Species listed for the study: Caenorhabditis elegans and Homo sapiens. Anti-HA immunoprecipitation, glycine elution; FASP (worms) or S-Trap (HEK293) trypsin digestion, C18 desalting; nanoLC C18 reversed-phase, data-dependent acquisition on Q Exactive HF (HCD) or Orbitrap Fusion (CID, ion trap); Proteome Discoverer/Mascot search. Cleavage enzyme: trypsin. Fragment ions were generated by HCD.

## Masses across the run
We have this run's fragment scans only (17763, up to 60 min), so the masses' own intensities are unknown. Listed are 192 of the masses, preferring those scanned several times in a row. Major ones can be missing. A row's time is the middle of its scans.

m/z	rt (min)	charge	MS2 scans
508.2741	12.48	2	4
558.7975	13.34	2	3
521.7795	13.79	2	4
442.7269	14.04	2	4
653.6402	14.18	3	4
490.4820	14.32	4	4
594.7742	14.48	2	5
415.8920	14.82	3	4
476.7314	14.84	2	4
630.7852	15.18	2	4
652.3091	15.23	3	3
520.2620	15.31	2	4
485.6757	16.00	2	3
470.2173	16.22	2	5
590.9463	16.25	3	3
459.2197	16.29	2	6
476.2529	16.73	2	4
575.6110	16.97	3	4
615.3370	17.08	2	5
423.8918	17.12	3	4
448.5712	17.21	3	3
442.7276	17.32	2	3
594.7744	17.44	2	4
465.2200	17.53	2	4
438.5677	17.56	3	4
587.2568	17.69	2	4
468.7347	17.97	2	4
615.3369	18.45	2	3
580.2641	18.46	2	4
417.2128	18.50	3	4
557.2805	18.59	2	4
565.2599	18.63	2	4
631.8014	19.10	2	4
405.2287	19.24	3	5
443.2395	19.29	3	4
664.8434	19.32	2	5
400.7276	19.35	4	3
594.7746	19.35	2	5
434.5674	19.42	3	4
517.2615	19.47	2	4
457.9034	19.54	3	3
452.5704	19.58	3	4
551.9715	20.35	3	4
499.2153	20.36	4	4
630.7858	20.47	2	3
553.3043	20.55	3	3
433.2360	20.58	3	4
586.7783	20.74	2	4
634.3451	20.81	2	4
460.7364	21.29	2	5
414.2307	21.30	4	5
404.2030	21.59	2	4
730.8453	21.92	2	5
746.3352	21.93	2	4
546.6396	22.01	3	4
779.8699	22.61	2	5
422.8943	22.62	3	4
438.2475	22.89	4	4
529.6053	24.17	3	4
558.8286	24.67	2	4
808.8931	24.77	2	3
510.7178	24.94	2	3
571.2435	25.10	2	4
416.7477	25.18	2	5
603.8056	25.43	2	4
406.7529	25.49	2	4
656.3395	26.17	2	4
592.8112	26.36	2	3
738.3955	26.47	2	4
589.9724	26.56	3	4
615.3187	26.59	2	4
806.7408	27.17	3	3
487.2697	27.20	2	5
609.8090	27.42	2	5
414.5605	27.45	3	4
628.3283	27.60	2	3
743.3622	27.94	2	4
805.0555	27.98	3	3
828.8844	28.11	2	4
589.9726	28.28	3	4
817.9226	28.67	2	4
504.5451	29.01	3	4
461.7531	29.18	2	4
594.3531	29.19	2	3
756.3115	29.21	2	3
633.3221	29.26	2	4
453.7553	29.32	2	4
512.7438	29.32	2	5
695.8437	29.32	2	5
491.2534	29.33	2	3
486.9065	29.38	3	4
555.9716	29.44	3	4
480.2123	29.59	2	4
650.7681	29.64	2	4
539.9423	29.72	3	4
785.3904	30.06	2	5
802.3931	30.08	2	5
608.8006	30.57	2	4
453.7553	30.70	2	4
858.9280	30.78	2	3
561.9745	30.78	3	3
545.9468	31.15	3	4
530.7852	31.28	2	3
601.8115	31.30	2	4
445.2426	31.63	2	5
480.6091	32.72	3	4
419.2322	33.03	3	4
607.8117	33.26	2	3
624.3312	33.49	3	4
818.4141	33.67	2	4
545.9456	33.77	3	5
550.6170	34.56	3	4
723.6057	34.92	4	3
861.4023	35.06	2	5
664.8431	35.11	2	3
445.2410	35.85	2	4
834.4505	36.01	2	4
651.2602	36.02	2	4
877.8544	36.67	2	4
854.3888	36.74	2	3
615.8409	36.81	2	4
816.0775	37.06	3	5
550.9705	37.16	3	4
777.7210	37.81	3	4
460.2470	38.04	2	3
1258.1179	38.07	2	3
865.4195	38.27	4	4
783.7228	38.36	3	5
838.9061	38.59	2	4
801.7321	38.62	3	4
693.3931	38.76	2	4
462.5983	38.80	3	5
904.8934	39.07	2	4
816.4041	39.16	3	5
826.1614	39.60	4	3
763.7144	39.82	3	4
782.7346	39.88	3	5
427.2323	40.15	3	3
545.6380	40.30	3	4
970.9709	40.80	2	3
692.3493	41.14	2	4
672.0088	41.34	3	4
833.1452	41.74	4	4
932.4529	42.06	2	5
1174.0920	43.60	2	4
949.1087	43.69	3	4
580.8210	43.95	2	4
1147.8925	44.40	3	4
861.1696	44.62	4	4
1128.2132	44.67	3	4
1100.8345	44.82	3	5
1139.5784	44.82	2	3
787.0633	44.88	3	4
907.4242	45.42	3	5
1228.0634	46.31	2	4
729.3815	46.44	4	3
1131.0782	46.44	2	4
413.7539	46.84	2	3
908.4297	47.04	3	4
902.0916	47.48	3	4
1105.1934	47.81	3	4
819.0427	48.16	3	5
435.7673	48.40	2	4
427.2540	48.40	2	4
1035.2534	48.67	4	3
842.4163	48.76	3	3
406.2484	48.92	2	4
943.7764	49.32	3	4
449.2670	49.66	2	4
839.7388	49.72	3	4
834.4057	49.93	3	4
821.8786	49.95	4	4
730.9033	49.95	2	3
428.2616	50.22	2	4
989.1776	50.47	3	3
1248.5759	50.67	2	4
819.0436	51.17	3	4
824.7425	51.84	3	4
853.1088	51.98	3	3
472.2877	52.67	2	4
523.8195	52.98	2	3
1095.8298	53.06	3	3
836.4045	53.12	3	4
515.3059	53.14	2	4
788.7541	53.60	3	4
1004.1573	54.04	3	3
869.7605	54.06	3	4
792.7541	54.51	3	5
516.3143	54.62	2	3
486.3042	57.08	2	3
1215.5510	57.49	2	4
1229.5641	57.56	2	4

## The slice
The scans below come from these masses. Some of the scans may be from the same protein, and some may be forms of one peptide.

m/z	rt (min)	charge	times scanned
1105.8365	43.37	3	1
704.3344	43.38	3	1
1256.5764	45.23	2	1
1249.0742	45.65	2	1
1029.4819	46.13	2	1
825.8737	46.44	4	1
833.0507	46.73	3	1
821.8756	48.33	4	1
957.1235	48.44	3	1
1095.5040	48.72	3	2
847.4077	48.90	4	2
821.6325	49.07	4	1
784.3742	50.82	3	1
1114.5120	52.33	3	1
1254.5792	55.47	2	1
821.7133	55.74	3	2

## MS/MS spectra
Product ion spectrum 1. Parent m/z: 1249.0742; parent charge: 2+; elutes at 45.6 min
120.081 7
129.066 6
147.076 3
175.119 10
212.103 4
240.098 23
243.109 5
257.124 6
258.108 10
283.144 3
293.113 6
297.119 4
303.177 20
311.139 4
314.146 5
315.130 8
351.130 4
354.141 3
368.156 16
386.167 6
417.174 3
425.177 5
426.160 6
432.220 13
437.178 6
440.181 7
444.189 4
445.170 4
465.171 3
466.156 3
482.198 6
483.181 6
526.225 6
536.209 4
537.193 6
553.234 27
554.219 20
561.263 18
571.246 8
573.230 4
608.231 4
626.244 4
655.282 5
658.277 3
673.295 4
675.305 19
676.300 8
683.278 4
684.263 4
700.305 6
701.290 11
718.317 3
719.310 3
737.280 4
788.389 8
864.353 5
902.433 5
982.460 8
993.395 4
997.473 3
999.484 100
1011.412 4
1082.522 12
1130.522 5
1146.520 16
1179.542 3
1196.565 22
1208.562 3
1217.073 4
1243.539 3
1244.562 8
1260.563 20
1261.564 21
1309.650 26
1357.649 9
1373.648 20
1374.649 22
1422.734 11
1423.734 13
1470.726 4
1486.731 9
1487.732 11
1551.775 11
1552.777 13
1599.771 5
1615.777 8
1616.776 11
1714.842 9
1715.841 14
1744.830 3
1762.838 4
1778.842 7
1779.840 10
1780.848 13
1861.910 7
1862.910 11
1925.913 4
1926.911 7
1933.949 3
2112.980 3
Candidates, best first:
1. EQQNAFYEILNM[Oxidation]PNLNEEQR with an M+1 precursor (probable)
Fragment annotation: 120.081 imm. F, 175.119 y1, 212.103 internal PN, 240.098 b2-H2O, 243.109 internal QN, 257.124 internal QQ, 258.108 b2, 283.144 internal FY-CO, 293.113 internal YE, 303.177 y2, 311.139 internal FY, 314.146 internal QNA, 368.156 b3-H2O, 386.167 b3, 432.220 y3, 440.181 internal FYE, 482.198 b4-H2O, 483.181 b4-NH3, 553.234 b5-H2O, 554.219 b5-NH3, 561.263 y4, 571.246 b5, 658.277 y5-NH3, 675.305 y5, 700.305 b6-H2O, 701.290 b6-NH3, 718.317 b6, 788.389 y6, 864.353 b7-NH3, 902.433 y7, 982.460 y8-NH3, 993.395 b8-NH3, 999.484 y8, 1082.522 y9-CH4SO, 1146.520 y9, 1196.565 y10-CH4SO, 1243.539 y10-NH3, 1260.563 y10, 1261.564 y10 iso1, 1309.650 y11-CH4SO, 1373.648 y11, 1374.649 y11 iso1, 1422.734 y12-CH4SO, 1423.734 y12-CH4SO iso1, 1486.731 y12, 1487.732 y12 iso1, 1551.775 y13-CH4SO, 1552.777 y13-CH4SO iso1, 1615.777 y13, 1616.776 y13 iso1, 1714.842 y14-CH4SO, 1715.841 y14-CH4SO iso1, 1778.842 y14, 1779.840 y14 iso1, 1780.848 y14 iso2, 1861.910 y15-CH4SO, 1862.910 y15-CH4SO iso1, 1925.913 y15, 1926.911 y15 iso1

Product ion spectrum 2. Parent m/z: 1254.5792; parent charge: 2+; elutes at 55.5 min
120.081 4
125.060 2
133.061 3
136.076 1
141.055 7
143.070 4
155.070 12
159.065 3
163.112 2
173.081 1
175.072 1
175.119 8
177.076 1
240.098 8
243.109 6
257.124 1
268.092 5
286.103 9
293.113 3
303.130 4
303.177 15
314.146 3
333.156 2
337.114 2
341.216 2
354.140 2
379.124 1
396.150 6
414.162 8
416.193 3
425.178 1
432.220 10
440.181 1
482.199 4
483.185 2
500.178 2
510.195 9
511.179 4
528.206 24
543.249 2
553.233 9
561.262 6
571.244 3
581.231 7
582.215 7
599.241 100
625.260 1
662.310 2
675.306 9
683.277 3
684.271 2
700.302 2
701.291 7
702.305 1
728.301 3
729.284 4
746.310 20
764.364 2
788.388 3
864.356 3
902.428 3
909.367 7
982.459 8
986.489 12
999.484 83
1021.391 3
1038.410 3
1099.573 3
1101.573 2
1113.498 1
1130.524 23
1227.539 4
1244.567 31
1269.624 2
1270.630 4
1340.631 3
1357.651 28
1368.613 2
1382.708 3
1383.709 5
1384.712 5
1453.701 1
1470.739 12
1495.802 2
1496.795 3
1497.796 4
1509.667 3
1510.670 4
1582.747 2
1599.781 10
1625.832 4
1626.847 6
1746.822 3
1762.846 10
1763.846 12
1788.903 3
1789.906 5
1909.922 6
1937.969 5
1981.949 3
Candidates, best first:
1. [Formyl]-EQQNAFYEILNMPNLNEEQR (probable)
Fragment annotation: 120.081 imm. F, 136.076 imm. Y, 175.119 y1, 243.109 internal QN, 257.124 internal QQ, 268.092 b2-H2O, 286.103 b2, 293.113 internal YE, 303.177 y2, 314.146 internal QNA, 333.156 internal NAF, 341.216 internal ILN, 396.150 b3-H2O, 414.162 b3, 432.220 y3, 440.181 internal FYE, 510.195 b4-H2O, 511.179 b4-NH3, 528.206 b4, 543.249 y4-H2O, 561.262 y4, 571.244 a5, 581.231 b5-H2O, 582.215 b5-NH3, 599.241 b5, 675.306 y5, 728.301 b6-H2O, 729.284 b6-NH3, 746.310 b6, 788.388 y6, 902.428 y7, 909.367 b7, 982.459 y8-NH3, 999.484 y8, 1021.391 b8-NH3, 1038.410 b8, 1113.498 y9-NH3, 1130.524 y9, 1227.539 y10-NH3, 1244.567 y10, 1340.631 y11-NH3, 1357.651 y11, 1453.701 y12-NH3, 1470.739 y12, 1509.667 b12, 1510.670 b12 iso1, 1582.747 y13-NH3, 1599.781 y13, 1762.846 y14, 1763.846 y14 iso1, 1909.922 y15

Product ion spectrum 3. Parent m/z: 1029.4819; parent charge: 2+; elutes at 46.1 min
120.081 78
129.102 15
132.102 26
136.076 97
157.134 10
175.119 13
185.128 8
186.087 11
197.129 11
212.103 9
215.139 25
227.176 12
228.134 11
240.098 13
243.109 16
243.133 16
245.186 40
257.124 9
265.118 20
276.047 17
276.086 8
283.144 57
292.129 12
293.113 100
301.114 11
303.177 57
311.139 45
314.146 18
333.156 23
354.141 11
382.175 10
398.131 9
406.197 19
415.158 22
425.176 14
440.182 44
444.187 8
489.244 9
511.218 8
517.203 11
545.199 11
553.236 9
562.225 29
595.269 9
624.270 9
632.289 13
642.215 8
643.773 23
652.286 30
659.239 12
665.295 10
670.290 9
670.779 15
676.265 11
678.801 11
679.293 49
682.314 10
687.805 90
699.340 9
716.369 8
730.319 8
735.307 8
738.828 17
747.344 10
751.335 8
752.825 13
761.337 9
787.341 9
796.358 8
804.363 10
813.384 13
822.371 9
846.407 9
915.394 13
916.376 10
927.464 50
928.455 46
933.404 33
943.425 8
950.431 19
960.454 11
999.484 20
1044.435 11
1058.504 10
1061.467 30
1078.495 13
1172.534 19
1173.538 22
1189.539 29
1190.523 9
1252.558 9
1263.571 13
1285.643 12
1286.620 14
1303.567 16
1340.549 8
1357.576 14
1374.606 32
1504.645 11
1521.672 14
Candidates, best first:
1. ADNNFNKEQQNAFYEIL (confident)
Fragment annotation: 120.081 imm. F, 132.102 y1, 136.076 imm. Y, 186.087 internal NA, 215.139 internal EI-CO, 227.176 y2-H2O, 243.109 internal QN, 243.133 internal EI, 245.186 y2, 257.124 internal QQ, 265.118 internal YE-CO, 283.144 internal FY-CO, 293.113 internal YE, 301.114 b3, 311.139 internal FY, 314.146 internal QNA, 333.156 internal NAF, 382.175 internal AFY, 398.131 b4-NH3, 406.197 internal YEI, 415.158 b4, 440.182 internal FYE, 511.218 internal AFYE, 545.199 b5-NH3, 562.225 b5, 595.269 b10++, 643.773 b11-NH3++, 652.286 b11++, 659.239 b6-NH3, 676.265 b6, 678.801 b12-H2O++, 679.293 b12-NH3++, 687.805 b12++, 752.825 b13-NH3++, 761.337 b13++, 787.341 b7-NH3, 804.363 b7, 915.394 b8-H2O, 916.376 b8-NH3, 933.404 b8, 1044.435 b9-NH3, 1061.467 b9, 1303.567 b11, 1357.576 b12-NH3, 1374.606 b12, 1504.645 b13-NH3, 1521.672 b13

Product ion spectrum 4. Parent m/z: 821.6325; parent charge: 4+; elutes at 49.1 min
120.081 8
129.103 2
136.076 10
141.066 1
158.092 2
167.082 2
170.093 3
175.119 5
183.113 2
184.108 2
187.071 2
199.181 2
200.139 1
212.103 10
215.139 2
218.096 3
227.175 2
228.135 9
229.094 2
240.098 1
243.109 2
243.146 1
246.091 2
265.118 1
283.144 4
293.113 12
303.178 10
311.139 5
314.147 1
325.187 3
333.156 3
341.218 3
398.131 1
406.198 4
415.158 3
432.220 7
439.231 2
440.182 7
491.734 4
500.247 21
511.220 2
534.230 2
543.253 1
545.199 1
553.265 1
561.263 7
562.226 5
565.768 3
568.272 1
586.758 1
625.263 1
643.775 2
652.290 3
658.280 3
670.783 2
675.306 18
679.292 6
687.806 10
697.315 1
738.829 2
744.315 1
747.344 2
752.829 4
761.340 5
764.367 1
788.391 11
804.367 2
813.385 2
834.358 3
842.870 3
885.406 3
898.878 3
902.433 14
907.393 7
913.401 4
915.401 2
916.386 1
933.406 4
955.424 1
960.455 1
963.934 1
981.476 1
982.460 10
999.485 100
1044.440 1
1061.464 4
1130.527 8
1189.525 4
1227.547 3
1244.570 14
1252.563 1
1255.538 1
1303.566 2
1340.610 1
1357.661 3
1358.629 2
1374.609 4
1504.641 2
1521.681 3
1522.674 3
Relative to scan 3, the neutral mass is about 1225.55 Da heavier. The peaks in common include that scan's b8, b9, b11, b11++, b12, b12++, b13 and b13++. Moved by the same mass: that scan's y1 to 1357.661 (y11 here).
Candidates, best first:
1. ADNNFNKEQQNAFYEILNMPNLNEEQR (confident)
Fragment annotation: 120.081 imm. F, 136.076 imm. Y, 158.092 y1-NH3, 175.119 y1, 184.108 internal PN-CO, 187.071 b2, 199.181 internal IL-CO, 200.139 internal LN-CO, 212.103 internal PN, 218.096 internal NM-CO, 227.175 internal IL, 228.135 internal LN, 229.094 internal NN, 243.109 internal QN, 243.146 internal NK, 246.091 internal NM, 265.118 internal YE-CO, 283.144 internal FY-CO, 293.113 internal YE, 303.178 y2, 311.139 internal FY, 314.147 internal QNA, 325.187 internal PNL, 333.156 internal NAF, 341.218 internal ILN, 398.131 b4-NH3, 406.198 internal YEI, 415.158 b4, 432.220 y3, 439.231 internal PNLN, 440.182 internal FYE, 491.734 y8-NH3++, 500.247 y8++, 511.220 internal AFYE, 534.230 a5, 543.253 y4-H2O, 545.199 b5-NH3, 553.265 internal FYEI, 561.263 y4, 562.226 b5, 565.768 y9++, 568.272 internal PNLNE, 586.758 b10-NH3++, 643.775 b11-NH3++, 652.290 b11++, 658.280 y5-NH3, 675.306 y5, 679.292 b12-NH3++, 687.806 b12++, 697.315 internal PNLNEE, 752.829 b13-NH3++, 761.340 b13++, 788.391 y6, 804.367 b7, 834.358 b14-NH3++, 842.870 b14++, 885.406 y7-NH3, 898.878 b15-NH3++, 902.433 y7, 907.393 b15++, 915.401 b8-H2O, 916.386 b8-NH3, 933.406 b8, 955.424 b16-NH3++, 963.934 b16++, 981.476 y8-H2O, 982.460 y8-NH3, 999.485 y8, 1044.440 b9-NH3, 1061.464 b9, 1130.527 y9, 1189.525 b10, 1227.547 y10-NH3, 1244.570 y10, 1303.566 b11, 1357.661 y11, 1374.609 b12, 1504.641 b13-NH3, 1521.681 b13, 1522.674 b13 iso1

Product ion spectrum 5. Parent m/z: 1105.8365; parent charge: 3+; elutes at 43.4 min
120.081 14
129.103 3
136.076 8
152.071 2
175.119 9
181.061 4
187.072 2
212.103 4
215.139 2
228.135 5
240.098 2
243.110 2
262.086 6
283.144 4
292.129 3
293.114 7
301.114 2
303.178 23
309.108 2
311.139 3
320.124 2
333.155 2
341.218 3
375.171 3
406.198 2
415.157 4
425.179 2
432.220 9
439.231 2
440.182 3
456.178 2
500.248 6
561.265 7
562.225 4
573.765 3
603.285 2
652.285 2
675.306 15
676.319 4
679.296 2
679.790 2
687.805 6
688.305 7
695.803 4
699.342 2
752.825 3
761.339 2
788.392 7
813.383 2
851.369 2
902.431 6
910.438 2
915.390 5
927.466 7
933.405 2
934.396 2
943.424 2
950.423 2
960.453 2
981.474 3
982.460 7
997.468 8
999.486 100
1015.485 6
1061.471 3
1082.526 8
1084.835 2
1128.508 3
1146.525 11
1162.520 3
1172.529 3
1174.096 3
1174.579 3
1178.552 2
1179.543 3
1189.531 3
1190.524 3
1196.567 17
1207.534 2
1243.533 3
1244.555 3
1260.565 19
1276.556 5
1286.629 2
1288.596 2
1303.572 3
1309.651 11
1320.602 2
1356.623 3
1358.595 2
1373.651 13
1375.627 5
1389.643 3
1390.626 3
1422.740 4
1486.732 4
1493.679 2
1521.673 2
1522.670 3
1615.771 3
Relative to scan 4, the neutral mass is about 31.99 Da heavier. The peaks in common include scan 4's y2, y3, y4, y5, y6, y7, y8 and y8++. Moved by the same mass: that scan's y9 to 1162.520, y10 to 1276.556, y11 to 1389.643.
Candidates, best first:
1. ADNNFNKEQQNAFYEILNM[Dioxidation]PNLNEEQR (probable)
Fragment annotation: 120.081 imm. F, 136.076 imm. Y, 175.119 y1, 187.072 b2, 212.103 internal PN, 228.135 internal LN, 243.110 internal QN, 283.144 internal FY-CO, 293.114 internal YE, 301.114 b3, 303.178 y2, 311.139 internal FY, 333.155 internal NAF, 341.218 internal ILN, 406.198 internal YEI, 415.157 b4, 432.220 y3, 439.231 internal PNLN, 440.182 internal FYE, 500.248 y8++, 561.265 y4, 562.225 b5, 652.285 b11++, 675.306 y5, 679.296 b12-NH3++, 687.805 b12++, 688.305 b12++ iso1, 752.825 b13-NH3++, 761.339 b13++, 788.392 y6, 902.431 y7, 915.390 b8-H2O, 933.405 b8, 981.474 y8-H2O, 982.460 y8-NH3, 999.486 y8, 1061.471 b9, 1162.520 y9, 1189.531 b10, 1190.524 b10 iso1, 1207.534 b20++, 1276.556 y10, 1303.572 b11, 1389.643 y11, 1493.679 a13, 1521.673 b13, 1522.670 b13 iso1

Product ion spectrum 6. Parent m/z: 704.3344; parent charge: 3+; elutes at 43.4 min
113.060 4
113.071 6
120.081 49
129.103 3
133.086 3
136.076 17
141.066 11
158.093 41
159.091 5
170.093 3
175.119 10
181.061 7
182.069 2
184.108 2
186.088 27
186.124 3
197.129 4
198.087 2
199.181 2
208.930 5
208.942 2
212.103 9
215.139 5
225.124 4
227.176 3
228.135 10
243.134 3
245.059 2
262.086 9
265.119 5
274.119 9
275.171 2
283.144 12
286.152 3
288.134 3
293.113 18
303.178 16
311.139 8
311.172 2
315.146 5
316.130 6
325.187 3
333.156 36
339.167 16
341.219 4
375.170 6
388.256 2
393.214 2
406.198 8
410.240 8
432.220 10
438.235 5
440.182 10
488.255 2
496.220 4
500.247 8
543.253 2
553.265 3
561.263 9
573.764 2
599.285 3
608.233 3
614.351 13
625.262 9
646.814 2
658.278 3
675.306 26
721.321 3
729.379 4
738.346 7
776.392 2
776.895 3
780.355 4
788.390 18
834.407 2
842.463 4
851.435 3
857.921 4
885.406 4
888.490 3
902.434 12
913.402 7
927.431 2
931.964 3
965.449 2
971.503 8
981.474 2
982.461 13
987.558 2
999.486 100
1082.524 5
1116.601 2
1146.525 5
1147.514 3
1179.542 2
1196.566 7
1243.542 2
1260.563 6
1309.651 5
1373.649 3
Relative to scan 4, this peptide measures about 1172.52 Da lighter. Shared peaks include scan 4's y2, y3, y4, y5, y6, y7, y8 and y8++.
Candidates, best first:
1. NAFYEILNM[Oxidation]PNLNEEQR (confident)
Fragment annotation: 120.081 imm. F, 136.076 imm. Y, 158.093 a2, 175.119 y1, 184.108 internal PN-CO, 186.088 b2, 199.181 internal IL-CO, 212.103 internal PN, 215.139 internal EI-CO, 225.124 internal EI-H2O, 227.176 internal IL, 228.135 internal LN, 243.134 internal EI, 262.086 internal NM[Oxidation], 265.119 internal YE-CO, 283.144 internal FY-CO, 286.152 y2-NH3, 293.113 internal YE, 303.178 y2, 311.139 internal FY, 315.146 b3-H2O, 316.130 b3-NH3, 325.187 internal PNL, 333.156 b3, 341.219 internal ILN, 375.170 internal LNM[Oxidation], 406.198 internal YEI, 432.220 y3, 440.182 internal FYE, 488.255 internal ILNM[Oxidation], 496.220 b4, 500.247 y8++, 543.253 y4-H2O, 553.265 internal FYEI, 561.263 y4, 573.764 y9++, 608.233 b5-NH3, 625.262 b5, 658.278 y5-NH3, 675.306 y5, 721.321 b6-NH3, 738.346 b6, 788.390 y6, 834.407 b7-NH3, 851.435 b7, 885.406 y7-NH3, 902.434 y7, 981.474 y8-H2O, 982.461 y8-NH3, 999.486 y8, 1082.524 y9-CH4SO, 1146.525 y9, 1196.566 y10-CH4SO, 1243.542 y10-NH3, 1260.563 y10, 1309.651 y11-CH4SO, 1373.649 y11

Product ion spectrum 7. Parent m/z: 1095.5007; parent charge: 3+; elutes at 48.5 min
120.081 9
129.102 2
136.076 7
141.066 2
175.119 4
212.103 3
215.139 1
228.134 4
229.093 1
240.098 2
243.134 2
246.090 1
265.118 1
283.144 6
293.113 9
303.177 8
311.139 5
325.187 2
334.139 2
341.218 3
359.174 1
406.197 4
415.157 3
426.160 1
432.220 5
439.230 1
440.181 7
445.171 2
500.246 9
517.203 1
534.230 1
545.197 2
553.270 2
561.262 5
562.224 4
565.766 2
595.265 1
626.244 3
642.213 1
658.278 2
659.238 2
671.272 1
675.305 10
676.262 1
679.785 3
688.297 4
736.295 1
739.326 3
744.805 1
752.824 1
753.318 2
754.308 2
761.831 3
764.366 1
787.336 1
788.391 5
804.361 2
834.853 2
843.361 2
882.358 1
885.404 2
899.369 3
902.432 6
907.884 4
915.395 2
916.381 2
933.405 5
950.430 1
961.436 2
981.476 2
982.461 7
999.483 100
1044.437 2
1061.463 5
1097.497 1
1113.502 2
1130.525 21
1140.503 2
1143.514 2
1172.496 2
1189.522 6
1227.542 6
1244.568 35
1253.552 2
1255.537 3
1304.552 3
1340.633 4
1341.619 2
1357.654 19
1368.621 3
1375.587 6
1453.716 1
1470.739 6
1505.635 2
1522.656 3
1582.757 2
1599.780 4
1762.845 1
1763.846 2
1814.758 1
Relative to scan 4, this peptide measures about 0.98 Da heavier. Shared peaks include that scan's y6, y7, y8, y8++, y9, y9++, y10 and y11. Moved by the same mass, divided by the ion's charge: scan 4's b11 to 1304.552, b12 to 1375.587, b12++ to 688.297, b13 to 1522.656, b13++ to 761.831.
Candidates, best first:
1. ADNNFNKEQQN[Deamidated]AFYEILNMPNLNEEQR (confident)
Fragment annotation: 120.081 imm. F, 136.076 imm. Y, 175.119 y1, 212.103 internal PN, 215.139 internal EI-CO, 228.134 internal LN, 229.093 internal NN, 243.134 internal EI, 246.090 internal NM, 265.118 internal YE-CO, 283.144 internal FY-CO, 293.113 internal YE, 303.177 y2, 311.139 internal FY, 325.187 internal PNL, 334.139 internal N[Deamidated]AF, 341.218 internal ILN, 359.174 internal LNM, 406.197 internal YEI, 415.157 b4, 432.220 y3, 439.230 internal PNLN, 440.181 internal FYE, 500.246 y8++, 534.230 a5, 545.197 b5-NH3, 561.262 y4, 562.224 b5, 565.766 y9++, 595.265 b10++, 658.278 y5-NH3, 659.238 b6-NH3, 675.305 y5, 676.262 b6, 679.785 b12-NH3++, 688.297 b12++, 752.824 b13-H2O++, 753.318 b13-NH3++, 761.831 b13++, 787.336 b7-NH3, 788.391 y6, 804.361 b7, 834.853 b14-NH3++, 843.361 b14++, 885.404 y7-NH3, 899.369 b15-NH3++, 902.432 y7, 907.884 b15++, 915.395 b8-H2O, 916.381 b8-NH3, 933.405 b8, 981.476 y8-H2O, 982.461 y8-NH3, 999.483 y8, 1044.437 b9-NH3, 1061.463 b9, 1113.502 y9-NH3, 1130.525 y9, 1143.514 b19++, 1172.496 b10-NH3, 1189.522 b10, 1227.542 y10-NH3, 1244.568 y10, 1304.552 b11, 1340.633 y11-NH3, 1357.654 y11, 1375.587 b12, 1453.716 y12-NH3, 1470.739 y12, 1505.635 b13-NH3, 1522.656 b13, 1582.757 y13-NH3, 1599.780 y13, 1762.845 y14, 1763.846 y14 iso1, 1814.758 b15

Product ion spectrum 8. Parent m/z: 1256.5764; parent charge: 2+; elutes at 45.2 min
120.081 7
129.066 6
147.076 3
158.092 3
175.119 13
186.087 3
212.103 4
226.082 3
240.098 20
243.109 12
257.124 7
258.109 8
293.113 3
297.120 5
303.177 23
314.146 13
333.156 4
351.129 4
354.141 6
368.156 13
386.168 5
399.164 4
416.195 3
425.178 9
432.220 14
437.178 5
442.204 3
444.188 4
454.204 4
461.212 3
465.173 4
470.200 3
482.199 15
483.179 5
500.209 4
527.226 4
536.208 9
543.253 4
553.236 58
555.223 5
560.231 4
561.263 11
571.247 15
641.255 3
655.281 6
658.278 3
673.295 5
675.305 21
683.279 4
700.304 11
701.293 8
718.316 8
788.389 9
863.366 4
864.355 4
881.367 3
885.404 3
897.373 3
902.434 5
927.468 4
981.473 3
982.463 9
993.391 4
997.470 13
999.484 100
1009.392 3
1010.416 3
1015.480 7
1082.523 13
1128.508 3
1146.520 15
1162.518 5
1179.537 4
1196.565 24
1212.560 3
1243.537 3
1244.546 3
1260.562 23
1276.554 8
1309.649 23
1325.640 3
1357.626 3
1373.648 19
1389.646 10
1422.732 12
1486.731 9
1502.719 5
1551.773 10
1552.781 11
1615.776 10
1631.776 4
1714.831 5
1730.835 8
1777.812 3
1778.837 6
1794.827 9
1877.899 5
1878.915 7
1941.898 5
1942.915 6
Candidates, best first: no reliable match

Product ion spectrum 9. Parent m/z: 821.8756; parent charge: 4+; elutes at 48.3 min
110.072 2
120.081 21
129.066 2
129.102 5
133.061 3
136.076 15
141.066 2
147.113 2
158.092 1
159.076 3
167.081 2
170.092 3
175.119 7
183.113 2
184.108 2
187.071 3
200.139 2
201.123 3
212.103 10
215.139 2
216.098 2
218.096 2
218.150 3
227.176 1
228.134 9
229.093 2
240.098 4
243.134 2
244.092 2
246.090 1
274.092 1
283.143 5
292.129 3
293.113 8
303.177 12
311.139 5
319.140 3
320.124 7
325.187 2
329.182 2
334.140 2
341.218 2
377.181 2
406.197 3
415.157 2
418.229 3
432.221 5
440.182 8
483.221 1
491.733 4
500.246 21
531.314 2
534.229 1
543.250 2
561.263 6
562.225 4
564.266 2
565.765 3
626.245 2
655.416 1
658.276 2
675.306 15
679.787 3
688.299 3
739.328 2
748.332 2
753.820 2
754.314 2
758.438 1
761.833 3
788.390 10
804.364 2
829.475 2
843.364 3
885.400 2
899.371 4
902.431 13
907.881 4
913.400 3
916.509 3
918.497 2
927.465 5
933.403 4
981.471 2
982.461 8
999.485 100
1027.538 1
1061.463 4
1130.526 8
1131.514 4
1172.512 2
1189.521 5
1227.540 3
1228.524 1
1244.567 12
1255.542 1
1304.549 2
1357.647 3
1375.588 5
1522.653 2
The same neutral mass as scan 7, at another charge and at about the same time. Shared peaks include that scan's y6, y7, y8, y8++, y9, y9++, y10 and y11.
Candidates, best first:
1. ADNNFNKEQQN[Deamidated]AFYEILNMPNLNEEQR (probable)
Fragment annotation: 120.081 imm. F, 136.076 imm. Y, 158.092 y1-NH3, 159.076 a2, 175.119 y1, 184.108 internal PN-CO, 187.071 b2, 200.139 internal LN-CO, 212.103 internal PN, 215.139 internal EI-CO, 216.098 internal QN[Deamidated]-CO, 218.096 internal NM-CO, 227.176 internal IL, 228.134 internal LN, 229.093 internal NN, 243.134 internal EI, 244.092 internal QN[Deamidated], 246.090 internal NM, 283.143 internal FY-CO, 293.113 internal YE, 303.177 y2, 311.139 internal FY, 325.187 internal PNL, 334.140 internal N[Deamidated]AF, 341.218 internal ILN, 406.197 internal YEI, 415.157 b4, 432.221 y3, 440.182 internal FYE, 491.733 y8-NH3++, 500.246 y8++, 534.229 a5, 543.250 y4-H2O, 561.263 y4, 562.225 b5, 565.765 y9++, 658.276 y5-NH3, 675.306 y5, 679.787 b12-NH3++, 688.299 b12++, 761.833 b13++, 788.390 y6, 804.364 b7, 843.364 b14++, 885.400 y7-NH3, 899.371 b15-NH3++, 902.431 y7, 907.881 b15++, 933.403 b8, 981.471 y8-H2O, 982.461 y8-NH3, 999.485 y8, 1061.463 b9, 1130.526 y9, 1189.521 b10, 1227.540 y10-NH3, 1244.567 y10, 1304.549 b11, 1357.647 y11, 1375.588 b12, 1522.653 b13

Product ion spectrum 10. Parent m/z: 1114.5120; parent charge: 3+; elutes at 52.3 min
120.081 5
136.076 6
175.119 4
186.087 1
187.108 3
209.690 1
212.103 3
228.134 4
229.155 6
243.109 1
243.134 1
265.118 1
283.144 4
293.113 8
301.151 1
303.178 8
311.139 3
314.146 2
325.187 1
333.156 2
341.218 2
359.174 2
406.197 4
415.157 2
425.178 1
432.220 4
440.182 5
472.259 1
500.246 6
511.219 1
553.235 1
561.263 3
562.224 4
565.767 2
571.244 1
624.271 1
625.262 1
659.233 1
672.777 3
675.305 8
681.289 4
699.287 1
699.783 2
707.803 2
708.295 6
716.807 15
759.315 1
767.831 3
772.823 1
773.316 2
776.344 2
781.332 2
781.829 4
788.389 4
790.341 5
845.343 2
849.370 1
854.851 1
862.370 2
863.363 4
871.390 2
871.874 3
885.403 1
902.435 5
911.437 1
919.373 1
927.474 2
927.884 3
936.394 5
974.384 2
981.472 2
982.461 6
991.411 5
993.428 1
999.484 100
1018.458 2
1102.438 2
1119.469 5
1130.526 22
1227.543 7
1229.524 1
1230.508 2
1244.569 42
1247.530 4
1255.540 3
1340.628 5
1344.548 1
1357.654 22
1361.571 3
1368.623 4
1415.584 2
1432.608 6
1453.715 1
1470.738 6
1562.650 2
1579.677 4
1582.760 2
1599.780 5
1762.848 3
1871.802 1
Compared with scan 4, the neutral mass is about 58.01 Da heavier. Shared peaks include that scan's y6, y7, y8, y8++, y9, y9++, y10 and y11. Shifted by that mass: scan 4's b7 to 862.370, b8 to 991.411, b9 to 1119.469, b10 to 1247.530, b11 to 1361.571.
Candidates, best first:
1. ADNNFNK[Carboxymethyl]EQQNAFYEILNMPNLNEEQR (likely)
Fragment annotation: 120.081 imm. F, 136.076 imm. Y, 175.119 y1, 186.087 internal NA, 212.103 internal PN, 228.134 internal LN, 243.109 internal QN, 243.134 internal EI, 265.118 internal YE-CO, 283.144 internal FY-CO, 293.113 internal YE, 301.151 internal NK[Carboxymethyl], 303.178 y2, 311.139 internal FY, 314.146 internal QNA, 325.187 internal PNL, 333.156 internal NAF, 341.218 internal ILN, 359.174 internal LNM, 406.197 internal YEI, 415.157 b4, 432.220 y3, 440.182 internal FYE, 472.259 internal ILNM, 500.246 y8++, 511.219 internal AFYE, 561.263 y4, 562.224 b5, 565.767 y9++, 624.271 b10++, 672.777 b11-NH3++, 675.305 y5, 681.289 b11++, 707.803 b12-H2O++, 708.295 b12-NH3++, 716.807 b12++, 781.332 b13-H2O++, 781.829 b13-NH3++, 788.389 y6, 790.341 b13++, 845.343 b7-NH3, 862.370 b7, 863.363 b14-NH3++, 871.874 b14++, 885.403 y7-NH3, 902.435 y7, 927.884 b15-NH3++, 936.394 b15++, 974.384 b8-NH3, 981.472 y8-H2O, 982.461 y8-NH3, 991.411 b8, 999.484 y8, 1102.438 b9-NH3, 1119.469 b9, 1130.526 y9, 1227.543 y10-NH3, 1229.524 b10-H2O, 1230.508 b10-NH3, 1244.569 y10, 1247.530 b10, 1340.628 y11-NH3, 1344.548 b11-NH3, 1357.654 y11, 1361.571 b11, 1415.584 b12-NH3, 1432.608 b12, 1453.715 y12-NH3, 1470.738 y12, 1562.650 b13-NH3, 1579.677 b13, 1582.760 y13-NH3, 1599.780 y13, 1762.848 y14

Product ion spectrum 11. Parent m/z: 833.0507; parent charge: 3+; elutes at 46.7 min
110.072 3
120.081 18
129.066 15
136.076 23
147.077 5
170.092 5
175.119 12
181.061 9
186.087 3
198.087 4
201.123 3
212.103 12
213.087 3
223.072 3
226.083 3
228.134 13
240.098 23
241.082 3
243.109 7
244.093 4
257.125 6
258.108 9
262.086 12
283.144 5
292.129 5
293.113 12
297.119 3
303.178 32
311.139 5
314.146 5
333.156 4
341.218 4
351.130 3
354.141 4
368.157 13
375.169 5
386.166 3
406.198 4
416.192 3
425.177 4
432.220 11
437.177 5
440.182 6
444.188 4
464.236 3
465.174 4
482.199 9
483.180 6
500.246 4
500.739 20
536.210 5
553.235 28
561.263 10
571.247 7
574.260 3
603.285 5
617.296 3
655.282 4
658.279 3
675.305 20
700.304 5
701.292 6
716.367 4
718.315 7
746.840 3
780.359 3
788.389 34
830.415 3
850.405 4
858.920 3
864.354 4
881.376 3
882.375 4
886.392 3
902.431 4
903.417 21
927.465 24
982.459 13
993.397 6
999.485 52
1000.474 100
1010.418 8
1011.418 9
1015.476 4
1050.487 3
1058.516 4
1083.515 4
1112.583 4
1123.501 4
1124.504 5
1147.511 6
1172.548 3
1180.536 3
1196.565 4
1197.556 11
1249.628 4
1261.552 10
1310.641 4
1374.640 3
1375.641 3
Compared with scan 6, the neutral mass is about 386.15 Da heavier. The peaks in common include scan 6's y1, y2, y3, y4, y5 and y6.
Candidates, best first:
1. EQQNAFYEILNM[Oxidation]PN[Deamidated]LNEEQR (probable)
Fragment annotation: 120.081 imm. F, 136.076 imm. Y, 175.119 y1, 186.087 internal NA, 213.087 internal PN[Deamidated], 226.083 internal NE-H2O, 228.134 internal LN, 240.098 b2-H2O, 241.082 b2-NH3, 243.109 internal QN, 244.093 internal NE, 257.125 internal QQ, 258.108 b2, 262.086 internal NM[Oxidation], 283.144 internal FY-CO, 293.113 internal YE, 303.178 y2, 311.139 internal FY, 314.146 internal QNA, 333.156 internal NAF, 341.218 internal ILN, 368.157 b3-H2O, 375.169 internal LNM[Oxidation], 386.166 b3, 406.198 internal YEI, 432.220 y3, 440.182 internal FYE, 482.199 b4-H2O, 483.180 b4-NH3, 500.739 y8++, 553.235 b5-H2O, 561.263 y4, 571.247 b5, 574.260 y9++, 658.279 y5-NH3, 675.305 y5, 700.304 b6-H2O, 701.292 b6-NH3, 718.315 b6, 788.389 y6, 864.354 b7-NH3, 881.376 b7, 882.375 b7 iso1, 886.392 y7-NH3, 903.417 y7, 982.459 y8-H2O, 993.397 b8-NH3, 1000.474 y8, 1010.418 b8, 1011.418 b8 iso1, 1123.501 b9, 1124.504 b9 iso1, 1147.511 y9, 1197.556 y10-CH4SO, 1261.552 y10, 1310.641 y11-CH4SO, 1374.640 y11, 1375.641 y11 iso1

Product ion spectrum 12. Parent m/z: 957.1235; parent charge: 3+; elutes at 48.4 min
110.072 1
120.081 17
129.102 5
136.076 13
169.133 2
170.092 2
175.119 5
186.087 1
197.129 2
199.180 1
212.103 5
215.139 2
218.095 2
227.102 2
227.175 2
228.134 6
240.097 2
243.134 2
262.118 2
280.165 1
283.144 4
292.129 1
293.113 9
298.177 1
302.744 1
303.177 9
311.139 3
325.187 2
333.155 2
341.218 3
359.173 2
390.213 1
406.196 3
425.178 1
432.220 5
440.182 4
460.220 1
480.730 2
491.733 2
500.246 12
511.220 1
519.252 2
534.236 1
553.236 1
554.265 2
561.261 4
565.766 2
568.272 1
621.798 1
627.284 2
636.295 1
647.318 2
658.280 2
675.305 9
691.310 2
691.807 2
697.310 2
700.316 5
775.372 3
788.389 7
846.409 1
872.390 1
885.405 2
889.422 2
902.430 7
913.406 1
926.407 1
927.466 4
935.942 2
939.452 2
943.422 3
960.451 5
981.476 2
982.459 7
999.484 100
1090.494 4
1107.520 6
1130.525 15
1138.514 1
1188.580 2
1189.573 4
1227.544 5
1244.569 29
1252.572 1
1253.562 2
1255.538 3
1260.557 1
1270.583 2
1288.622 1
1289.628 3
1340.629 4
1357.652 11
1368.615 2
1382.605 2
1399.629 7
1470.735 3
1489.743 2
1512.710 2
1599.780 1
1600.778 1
Against scan 4, the neutral mass is about 414.15 Da lighter. Shared peaks include that scan's y6, y7, y8, y8++, y9, y9++, y10 and y11. Moved by the same mass: scan 4's b7 to 390.213 (b3 here), b8 to 519.252 (b4 here), b9 to 647.318 (b5 here), b10 to 775.372 (b6 here), b11 to 889.422 (b7 here).
Candidates, best first:
1. FNKEQQNAFYEILNMPNLNEEQR (confident)
Fragment annotation: 120.081 imm. F, 136.076 imm. Y, 175.119 y1, 186.087 internal NA, 199.180 internal IL-CO, 212.103 internal PN, 215.139 internal EI-CO, 227.175 internal IL, 228.134 internal LN, 243.134 internal EI, 262.118 b2, 283.144 internal FY-CO, 293.113 internal YE, 303.177 y2, 311.139 internal FY, 325.187 internal PNL, 333.155 internal NAF, 341.218 internal ILN, 359.173 internal LNM, 390.213 b3, 406.196 internal YEI, 432.220 y3, 440.182 internal FYE, 480.730 b8++, 491.733 y8-NH3++, 500.246 y8++, 511.220 internal AFYE, 519.252 b4, 554.265 b9++, 561.261 y4, 565.766 y9++, 568.272 internal PNLNE, 627.284 b10-NH3++, 647.318 b5, 658.280 y5-NH3, 675.305 y5, 691.310 b11-H2O++, 691.807 b11-NH3++, 697.310 internal PNLNEE, 700.316 b11++, 775.372 b6, 788.389 y6, 872.390 b7-NH3, 885.405 y7-NH3, 889.422 b7, 902.430 y7, 935.942 b15++, 943.422 b8-NH3, 960.451 b8, 981.476 y8-H2O, 982.459 y8-NH3, 999.484 y8, 1090.494 b9-NH3, 1107.520 b9, 1130.525 y9, 1227.544 y10-NH3, 1244.569 y10, 1252.572 b10-H2O, 1253.562 b10-NH3, 1270.583 b10, 1340.629 y11-NH3, 1357.652 y11, 1382.605 b11-NH3, 1399.629 b11, 1470.735 y12, 1512.710 b12, 1599.780 y13, 1600.778 y13 iso1

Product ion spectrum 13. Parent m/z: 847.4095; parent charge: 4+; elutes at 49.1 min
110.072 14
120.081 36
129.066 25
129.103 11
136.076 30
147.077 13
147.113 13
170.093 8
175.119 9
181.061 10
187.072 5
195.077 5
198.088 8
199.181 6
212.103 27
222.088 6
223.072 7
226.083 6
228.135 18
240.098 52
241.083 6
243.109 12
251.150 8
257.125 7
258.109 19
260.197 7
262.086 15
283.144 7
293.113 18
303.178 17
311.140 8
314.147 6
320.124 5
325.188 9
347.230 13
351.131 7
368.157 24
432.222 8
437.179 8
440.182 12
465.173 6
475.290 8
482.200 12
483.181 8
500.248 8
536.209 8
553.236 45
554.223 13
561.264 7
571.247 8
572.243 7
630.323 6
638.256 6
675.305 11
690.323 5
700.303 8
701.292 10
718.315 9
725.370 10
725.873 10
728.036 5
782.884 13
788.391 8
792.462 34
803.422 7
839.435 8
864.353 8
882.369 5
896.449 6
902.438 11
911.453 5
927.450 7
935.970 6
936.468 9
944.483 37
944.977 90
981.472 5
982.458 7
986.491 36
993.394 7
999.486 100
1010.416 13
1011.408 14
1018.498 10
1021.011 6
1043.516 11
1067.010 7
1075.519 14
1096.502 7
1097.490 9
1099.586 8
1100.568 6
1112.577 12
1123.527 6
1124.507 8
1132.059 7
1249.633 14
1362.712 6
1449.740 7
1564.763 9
Candidates, best first:
1. EQQNAFYEILNM[Oxidation]PNLNEEQRN[Deamidated]GFIQSLK with an M+2 precursor (probable)
Fragment annotation: 120.081 imm. F, 129.103 y1-H2O, 136.076 imm. Y, 147.113 y1, 240.098 b2-H2O, 241.083 b2-NH3, 258.109 b2, 260.197 y2, 314.147 internal QNA, 320.124 internal N[Deamidated]GF, 325.188 internal PNL, 347.230 y3, 368.157 b3-H2O, 440.182 internal FYE, 475.290 y4, 482.200 b4-H2O, 483.181 b4-NH3, 553.236 b5-H2O, 554.223 b5-NH3, 571.247 b5, 690.323 a6, 700.303 b6-H2O, 701.292 b6-NH3, 718.315 b6, 725.370 y12++, 725.873 y12++ iso1, 792.462 y7, 864.353 b7-NH3, 935.970 y16-NH3++, 936.468 y16-NH3++ iso1, 944.483 y16++, 944.977 y16++ iso1, 993.394 b8-NH3, 1010.416 b8, 1449.740 y12

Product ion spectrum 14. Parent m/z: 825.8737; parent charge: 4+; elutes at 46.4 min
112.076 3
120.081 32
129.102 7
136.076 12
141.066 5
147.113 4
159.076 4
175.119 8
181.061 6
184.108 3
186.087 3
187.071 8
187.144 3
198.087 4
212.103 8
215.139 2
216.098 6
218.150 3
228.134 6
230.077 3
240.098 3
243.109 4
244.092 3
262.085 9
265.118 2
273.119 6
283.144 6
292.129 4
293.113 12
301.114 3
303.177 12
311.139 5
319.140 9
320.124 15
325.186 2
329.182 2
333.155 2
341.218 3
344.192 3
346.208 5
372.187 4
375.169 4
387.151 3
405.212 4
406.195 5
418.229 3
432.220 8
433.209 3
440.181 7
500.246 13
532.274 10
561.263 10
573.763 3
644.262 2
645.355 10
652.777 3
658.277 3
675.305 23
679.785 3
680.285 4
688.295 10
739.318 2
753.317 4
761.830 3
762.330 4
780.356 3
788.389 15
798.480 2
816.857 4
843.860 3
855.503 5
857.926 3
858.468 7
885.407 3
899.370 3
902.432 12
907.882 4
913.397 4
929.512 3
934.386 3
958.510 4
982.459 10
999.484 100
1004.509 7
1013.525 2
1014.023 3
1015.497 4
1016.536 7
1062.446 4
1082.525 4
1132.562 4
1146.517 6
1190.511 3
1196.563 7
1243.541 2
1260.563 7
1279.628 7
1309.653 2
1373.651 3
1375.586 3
Candidates, best first:
1. ADNNFN[Deamidated]KEQQNAFYEILNM[Oxidation]PNLNEEQR (possible)
2. ADNN[Deamidated]FNKEQQNAFYEILNM[Oxidation]PNLNEEQR (possible)
Positional isomers that this scan does not fully resolve.
Fragment annotation, assuming the first: 120.081 imm. F, 136.076 imm. Y, 159.076 a2, 175.119 y1, 184.108 internal PN-CO, 186.087 internal NA, 187.071 b2, 212.103 internal PN, 216.098 internal NE-CO, 228.134 internal LN, 230.077 internal DN, 243.109 internal QN, 244.092 internal NE, 262.085 internal NM[Oxidation], 265.118 internal YE-CO, 273.119 a3, 283.144 internal FY-CO, 293.113 internal YE, 301.114 b3, 303.177 y2, 311.139 internal FY, 325.186 internal PNL, 333.155 internal NAF, 341.218 internal ILN, 375.169 internal LNM[Oxidation], 387.151 internal EEQ, 406.195 internal YEI, 432.220 y3, 440.181 internal FYE, 500.246 y8++, 561.263 y4, 573.763 y9++, 644.262 b11-NH3++, 652.777 b11++, 658.277 y5-NH3, 675.305 y5, 679.785 b12-NH3++, 680.285 b12-NH3++ iso1, 688.295 b12++, 753.317 b13-NH3++, 761.830 b13++, 762.330 b13++ iso1, 788.389 y6, 885.407 y7-NH3, 899.370 b15-NH3++, 902.432 y7, 907.882 b15++, 934.386 b8, 982.459 y8-NH3, 999.484 y8, 1062.446 b9, 1082.525 y9-CH4SO, 1146.517 y9, 1190.511 b10, 1196.563 y10-CH4SO, 1243.541 y10-NH3, 1260.563 y10, 1309.653 y11-CH4SO, 1373.651 y11, 1375.586 b12

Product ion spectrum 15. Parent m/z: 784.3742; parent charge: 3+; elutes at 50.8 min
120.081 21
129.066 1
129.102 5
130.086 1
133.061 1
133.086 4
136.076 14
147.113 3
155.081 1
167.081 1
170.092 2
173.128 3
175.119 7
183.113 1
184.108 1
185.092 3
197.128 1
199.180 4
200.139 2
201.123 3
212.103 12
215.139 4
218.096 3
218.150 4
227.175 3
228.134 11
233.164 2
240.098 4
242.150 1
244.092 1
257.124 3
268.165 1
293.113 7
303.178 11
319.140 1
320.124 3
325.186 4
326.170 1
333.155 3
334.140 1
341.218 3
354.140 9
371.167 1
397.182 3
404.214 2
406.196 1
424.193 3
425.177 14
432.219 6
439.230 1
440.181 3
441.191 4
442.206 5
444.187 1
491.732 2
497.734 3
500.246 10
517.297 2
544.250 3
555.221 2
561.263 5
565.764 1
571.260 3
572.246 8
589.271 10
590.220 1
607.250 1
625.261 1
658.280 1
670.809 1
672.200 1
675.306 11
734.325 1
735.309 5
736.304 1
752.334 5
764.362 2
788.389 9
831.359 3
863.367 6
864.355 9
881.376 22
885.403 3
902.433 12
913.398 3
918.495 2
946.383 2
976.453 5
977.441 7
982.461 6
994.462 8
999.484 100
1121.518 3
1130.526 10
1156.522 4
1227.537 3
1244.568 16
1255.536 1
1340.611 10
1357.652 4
Compared with scan 12, this peptide measures about 518.25 Da lighter. Recurring here: scan 12's y6, y7, y8, y8++, y9, y9++, y10 and y11. Moved by the same mass: that scan's b6 to 257.124 (b2 here), b7 to 371.167 (b3 here), b8 to 442.206 (b4 here), b9 to 589.271 (b5 here), b10 to 752.334 (b6 here).
Candidates, best first:
1. QQNAFYEILNMPNLNEEQR (confident)
Fragment annotation: 120.081 imm. F, 136.076 imm. Y, 175.119 y1, 184.108 internal PN-CO, 199.180 internal IL-CO, 200.139 internal LN-CO, 212.103 internal PN, 227.175 internal IL, 228.134 internal LN, 240.098 b2-NH3, 244.092 internal NE, 257.124 b2, 293.113 internal YE, 303.178 y2, 325.186 internal PNL, 333.155 internal NAF, 341.218 internal ILN, 354.140 b3-NH3, 371.167 b3, 406.196 internal YEI, 424.193 b4-H2O, 425.177 b4-NH3, 432.219 y3, 439.230 internal PNLN, 440.181 internal FYE, 442.206 b4, 491.732 y8-NH3++, 500.246 y8++, 561.263 y4, 565.764 y9++, 571.260 b5-H2O, 572.246 b5-NH3, 589.271 b5, 658.280 y5-NH3, 675.306 y5, 734.325 b6-H2O, 735.309 b6-NH3, 752.334 b6, 788.389 y6, 863.367 b7-H2O, 864.355 b7-NH3, 881.376 b7, 885.403 y7-NH3, 902.433 y7, 976.453 b8-H2O, 977.441 b8-NH3, 982.461 y8-NH3, 994.462 b8, 999.484 y8, 1130.526 y9, 1227.537 y10-NH3, 1244.568 y10, 1357.652 y11

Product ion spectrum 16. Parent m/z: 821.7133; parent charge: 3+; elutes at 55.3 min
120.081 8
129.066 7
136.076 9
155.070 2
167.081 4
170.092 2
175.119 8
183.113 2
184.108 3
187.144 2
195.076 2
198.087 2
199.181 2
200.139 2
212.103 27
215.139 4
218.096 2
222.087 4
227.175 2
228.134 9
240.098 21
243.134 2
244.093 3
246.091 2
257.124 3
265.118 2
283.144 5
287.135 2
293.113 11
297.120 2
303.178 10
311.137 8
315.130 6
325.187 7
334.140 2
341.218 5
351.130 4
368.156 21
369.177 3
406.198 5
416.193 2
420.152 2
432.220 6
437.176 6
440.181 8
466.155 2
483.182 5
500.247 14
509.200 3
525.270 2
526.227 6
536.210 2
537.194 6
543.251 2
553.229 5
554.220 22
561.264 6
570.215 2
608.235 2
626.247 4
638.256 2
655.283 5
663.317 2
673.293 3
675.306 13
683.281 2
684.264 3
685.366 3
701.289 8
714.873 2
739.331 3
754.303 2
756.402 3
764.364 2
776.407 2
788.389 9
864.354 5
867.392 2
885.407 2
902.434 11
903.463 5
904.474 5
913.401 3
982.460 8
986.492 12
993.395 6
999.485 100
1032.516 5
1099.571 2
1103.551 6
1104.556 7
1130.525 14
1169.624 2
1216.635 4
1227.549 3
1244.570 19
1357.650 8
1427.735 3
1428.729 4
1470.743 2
Compared with scan 2, the neutral mass is about 45.03 Da lighter. The peaks in common include scan 2's y5, y6, y7, y8, y9, y10, y11 and y12. Moved by the same mass: scan 2's b4 to 483.182, b5 to 554.220, b6 to 701.289, b7 to 864.354, b8 to 993.395.
Candidates, best first:
1. EQQN[Ammonia-loss]AFYEILNMPNLNEEQR (possible)
2. EQQ[Ammonia-loss]NAFYEILNMPNLNEEQR (unlikely)
Positional isomers that this scan does not fully resolve.
Fragment annotation, assuming the first: 120.081 imm. F, 136.076 imm. Y, 175.119 y1, 184.108 internal PN-CO, 199.181 internal IL-CO, 200.139 internal LN-CO, 212.103 internal PN, 215.139 internal EI-CO, 218.096 internal NM-CO, 227.175 internal IL, 228.134 internal LN, 240.098 b2-H2O, 243.134 internal EI, 244.093 internal NE, 246.091 internal NM, 257.124 internal QQ, 265.118 internal YE-CO, 283.144 internal FY-CO, 293.113 internal YE, 297.120 internal QN[Ammonia-loss]A, 303.178 y2, 311.137 internal FY, 325.187 internal PNL, 341.218 internal ILN, 368.156 b3-H2O, 406.198 internal YEI, 432.220 y3, 440.181 internal FYE, 466.155 b4-NH3, 483.182 b4, 500.247 y8++, 526.227 a5, 536.210 b5-H2O, 537.194 b5-NH3, 543.251 y4-H2O, 554.220 b5, 561.264 y4, 673.293 a6, 675.306 y5, 683.281 b6-H2O, 684.264 b6-NH3, 701.289 b6, 788.389 y6, 864.354 b7, 885.407 y7-NH3, 902.434 y7, 982.460 y8-NH3, 993.395 b8, 999.485 y8, 1130.525 y9, 1227.549 y10-NH3, 1244.570 y10, 1357.650 y11, 1470.743 y12

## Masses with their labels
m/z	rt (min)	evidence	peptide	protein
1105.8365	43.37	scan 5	ADNNFNKEQQNAFYEILNM[Dioxidation]PNLNEEQR	spa of Staphylococcus aureus, a contaminant
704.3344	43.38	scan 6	NAFYEILNM[Oxidation]PNLNEEQR	spa of Staphylococcus aureus, a contaminant
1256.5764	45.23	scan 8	unknown	-
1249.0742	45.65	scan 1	EQQNAFYEILNM[Oxidation]PNLNEEQR with an M+1 precursor	spa of Staphylococcus aureus, a contaminant
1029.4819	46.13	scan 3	ADNNFNKEQQNAFYEIL	spa of Staphylococcus aureus, a contaminant
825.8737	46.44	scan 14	ADNNFN[Deamidated]KEQQNAFYEILNM[Oxidation]PNLNEEQR (site uncertain)	spa of Staphylococcus aureus, a contaminant
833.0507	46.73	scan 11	EQQNAFYEILNM[Oxidation]PN[Deamidated]LNEEQR	spa of Staphylococcus aureus, a contaminant
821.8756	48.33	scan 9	ADNNFNKEQQN[Deamidated]AFYEILNMPNLNEEQR	spa of Staphylococcus aureus, a contaminant
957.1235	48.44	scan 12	FNKEQQNAFYEILNMPNLNEEQR	spa of Staphylococcus aureus, a contaminant
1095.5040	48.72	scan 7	ADNNFNKEQQN[Deamidated]AFYEILNMPNLNEEQR	spa of Staphylococcus aureus, a contaminant
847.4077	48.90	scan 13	EQQNAFYEILNM[Oxidation]PNLNEEQRN[Deamidated]GFIQSLK with an M+2 precursor	spa of Staphylococcus aureus, a contaminant
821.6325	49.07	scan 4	ADNNFNKEQQNAFYEILNMPNLNEEQR	spa of Staphylococcus aureus, a contaminant
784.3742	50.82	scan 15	QQNAFYEILNMPNLNEEQR	spa of Staphylococcus aureus, a contaminant
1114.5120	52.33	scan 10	ADNNFNK[Carboxymethyl]EQQNAFYEILNMPNLNEEQR (uncertain)	spa of Staphylococcus aureus, a contaminant, if the peptide is right
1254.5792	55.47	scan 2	[Formyl]-EQQNAFYEILNMPNLNEEQR	spa of Staphylococcus aureus, a contaminant
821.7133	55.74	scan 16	EQQN[Ammonia-loss]AFYEILNMPNLNEEQR (uncertain)	spa of Staphylococcus aureus, a contaminant, if the peptide is right

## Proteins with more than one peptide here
- Scans 1, 2, 3, 4, 5, 6, 7, 9, 11, 12, 13, 14 and 15: 7 peptides of Immunoglobulin G-binding protein A (spa, P38507, Staphylococcus aureus), a common contaminant. These scans cover residues 154-188 of its 508 residues. Scans 10 and 16 may belong here too.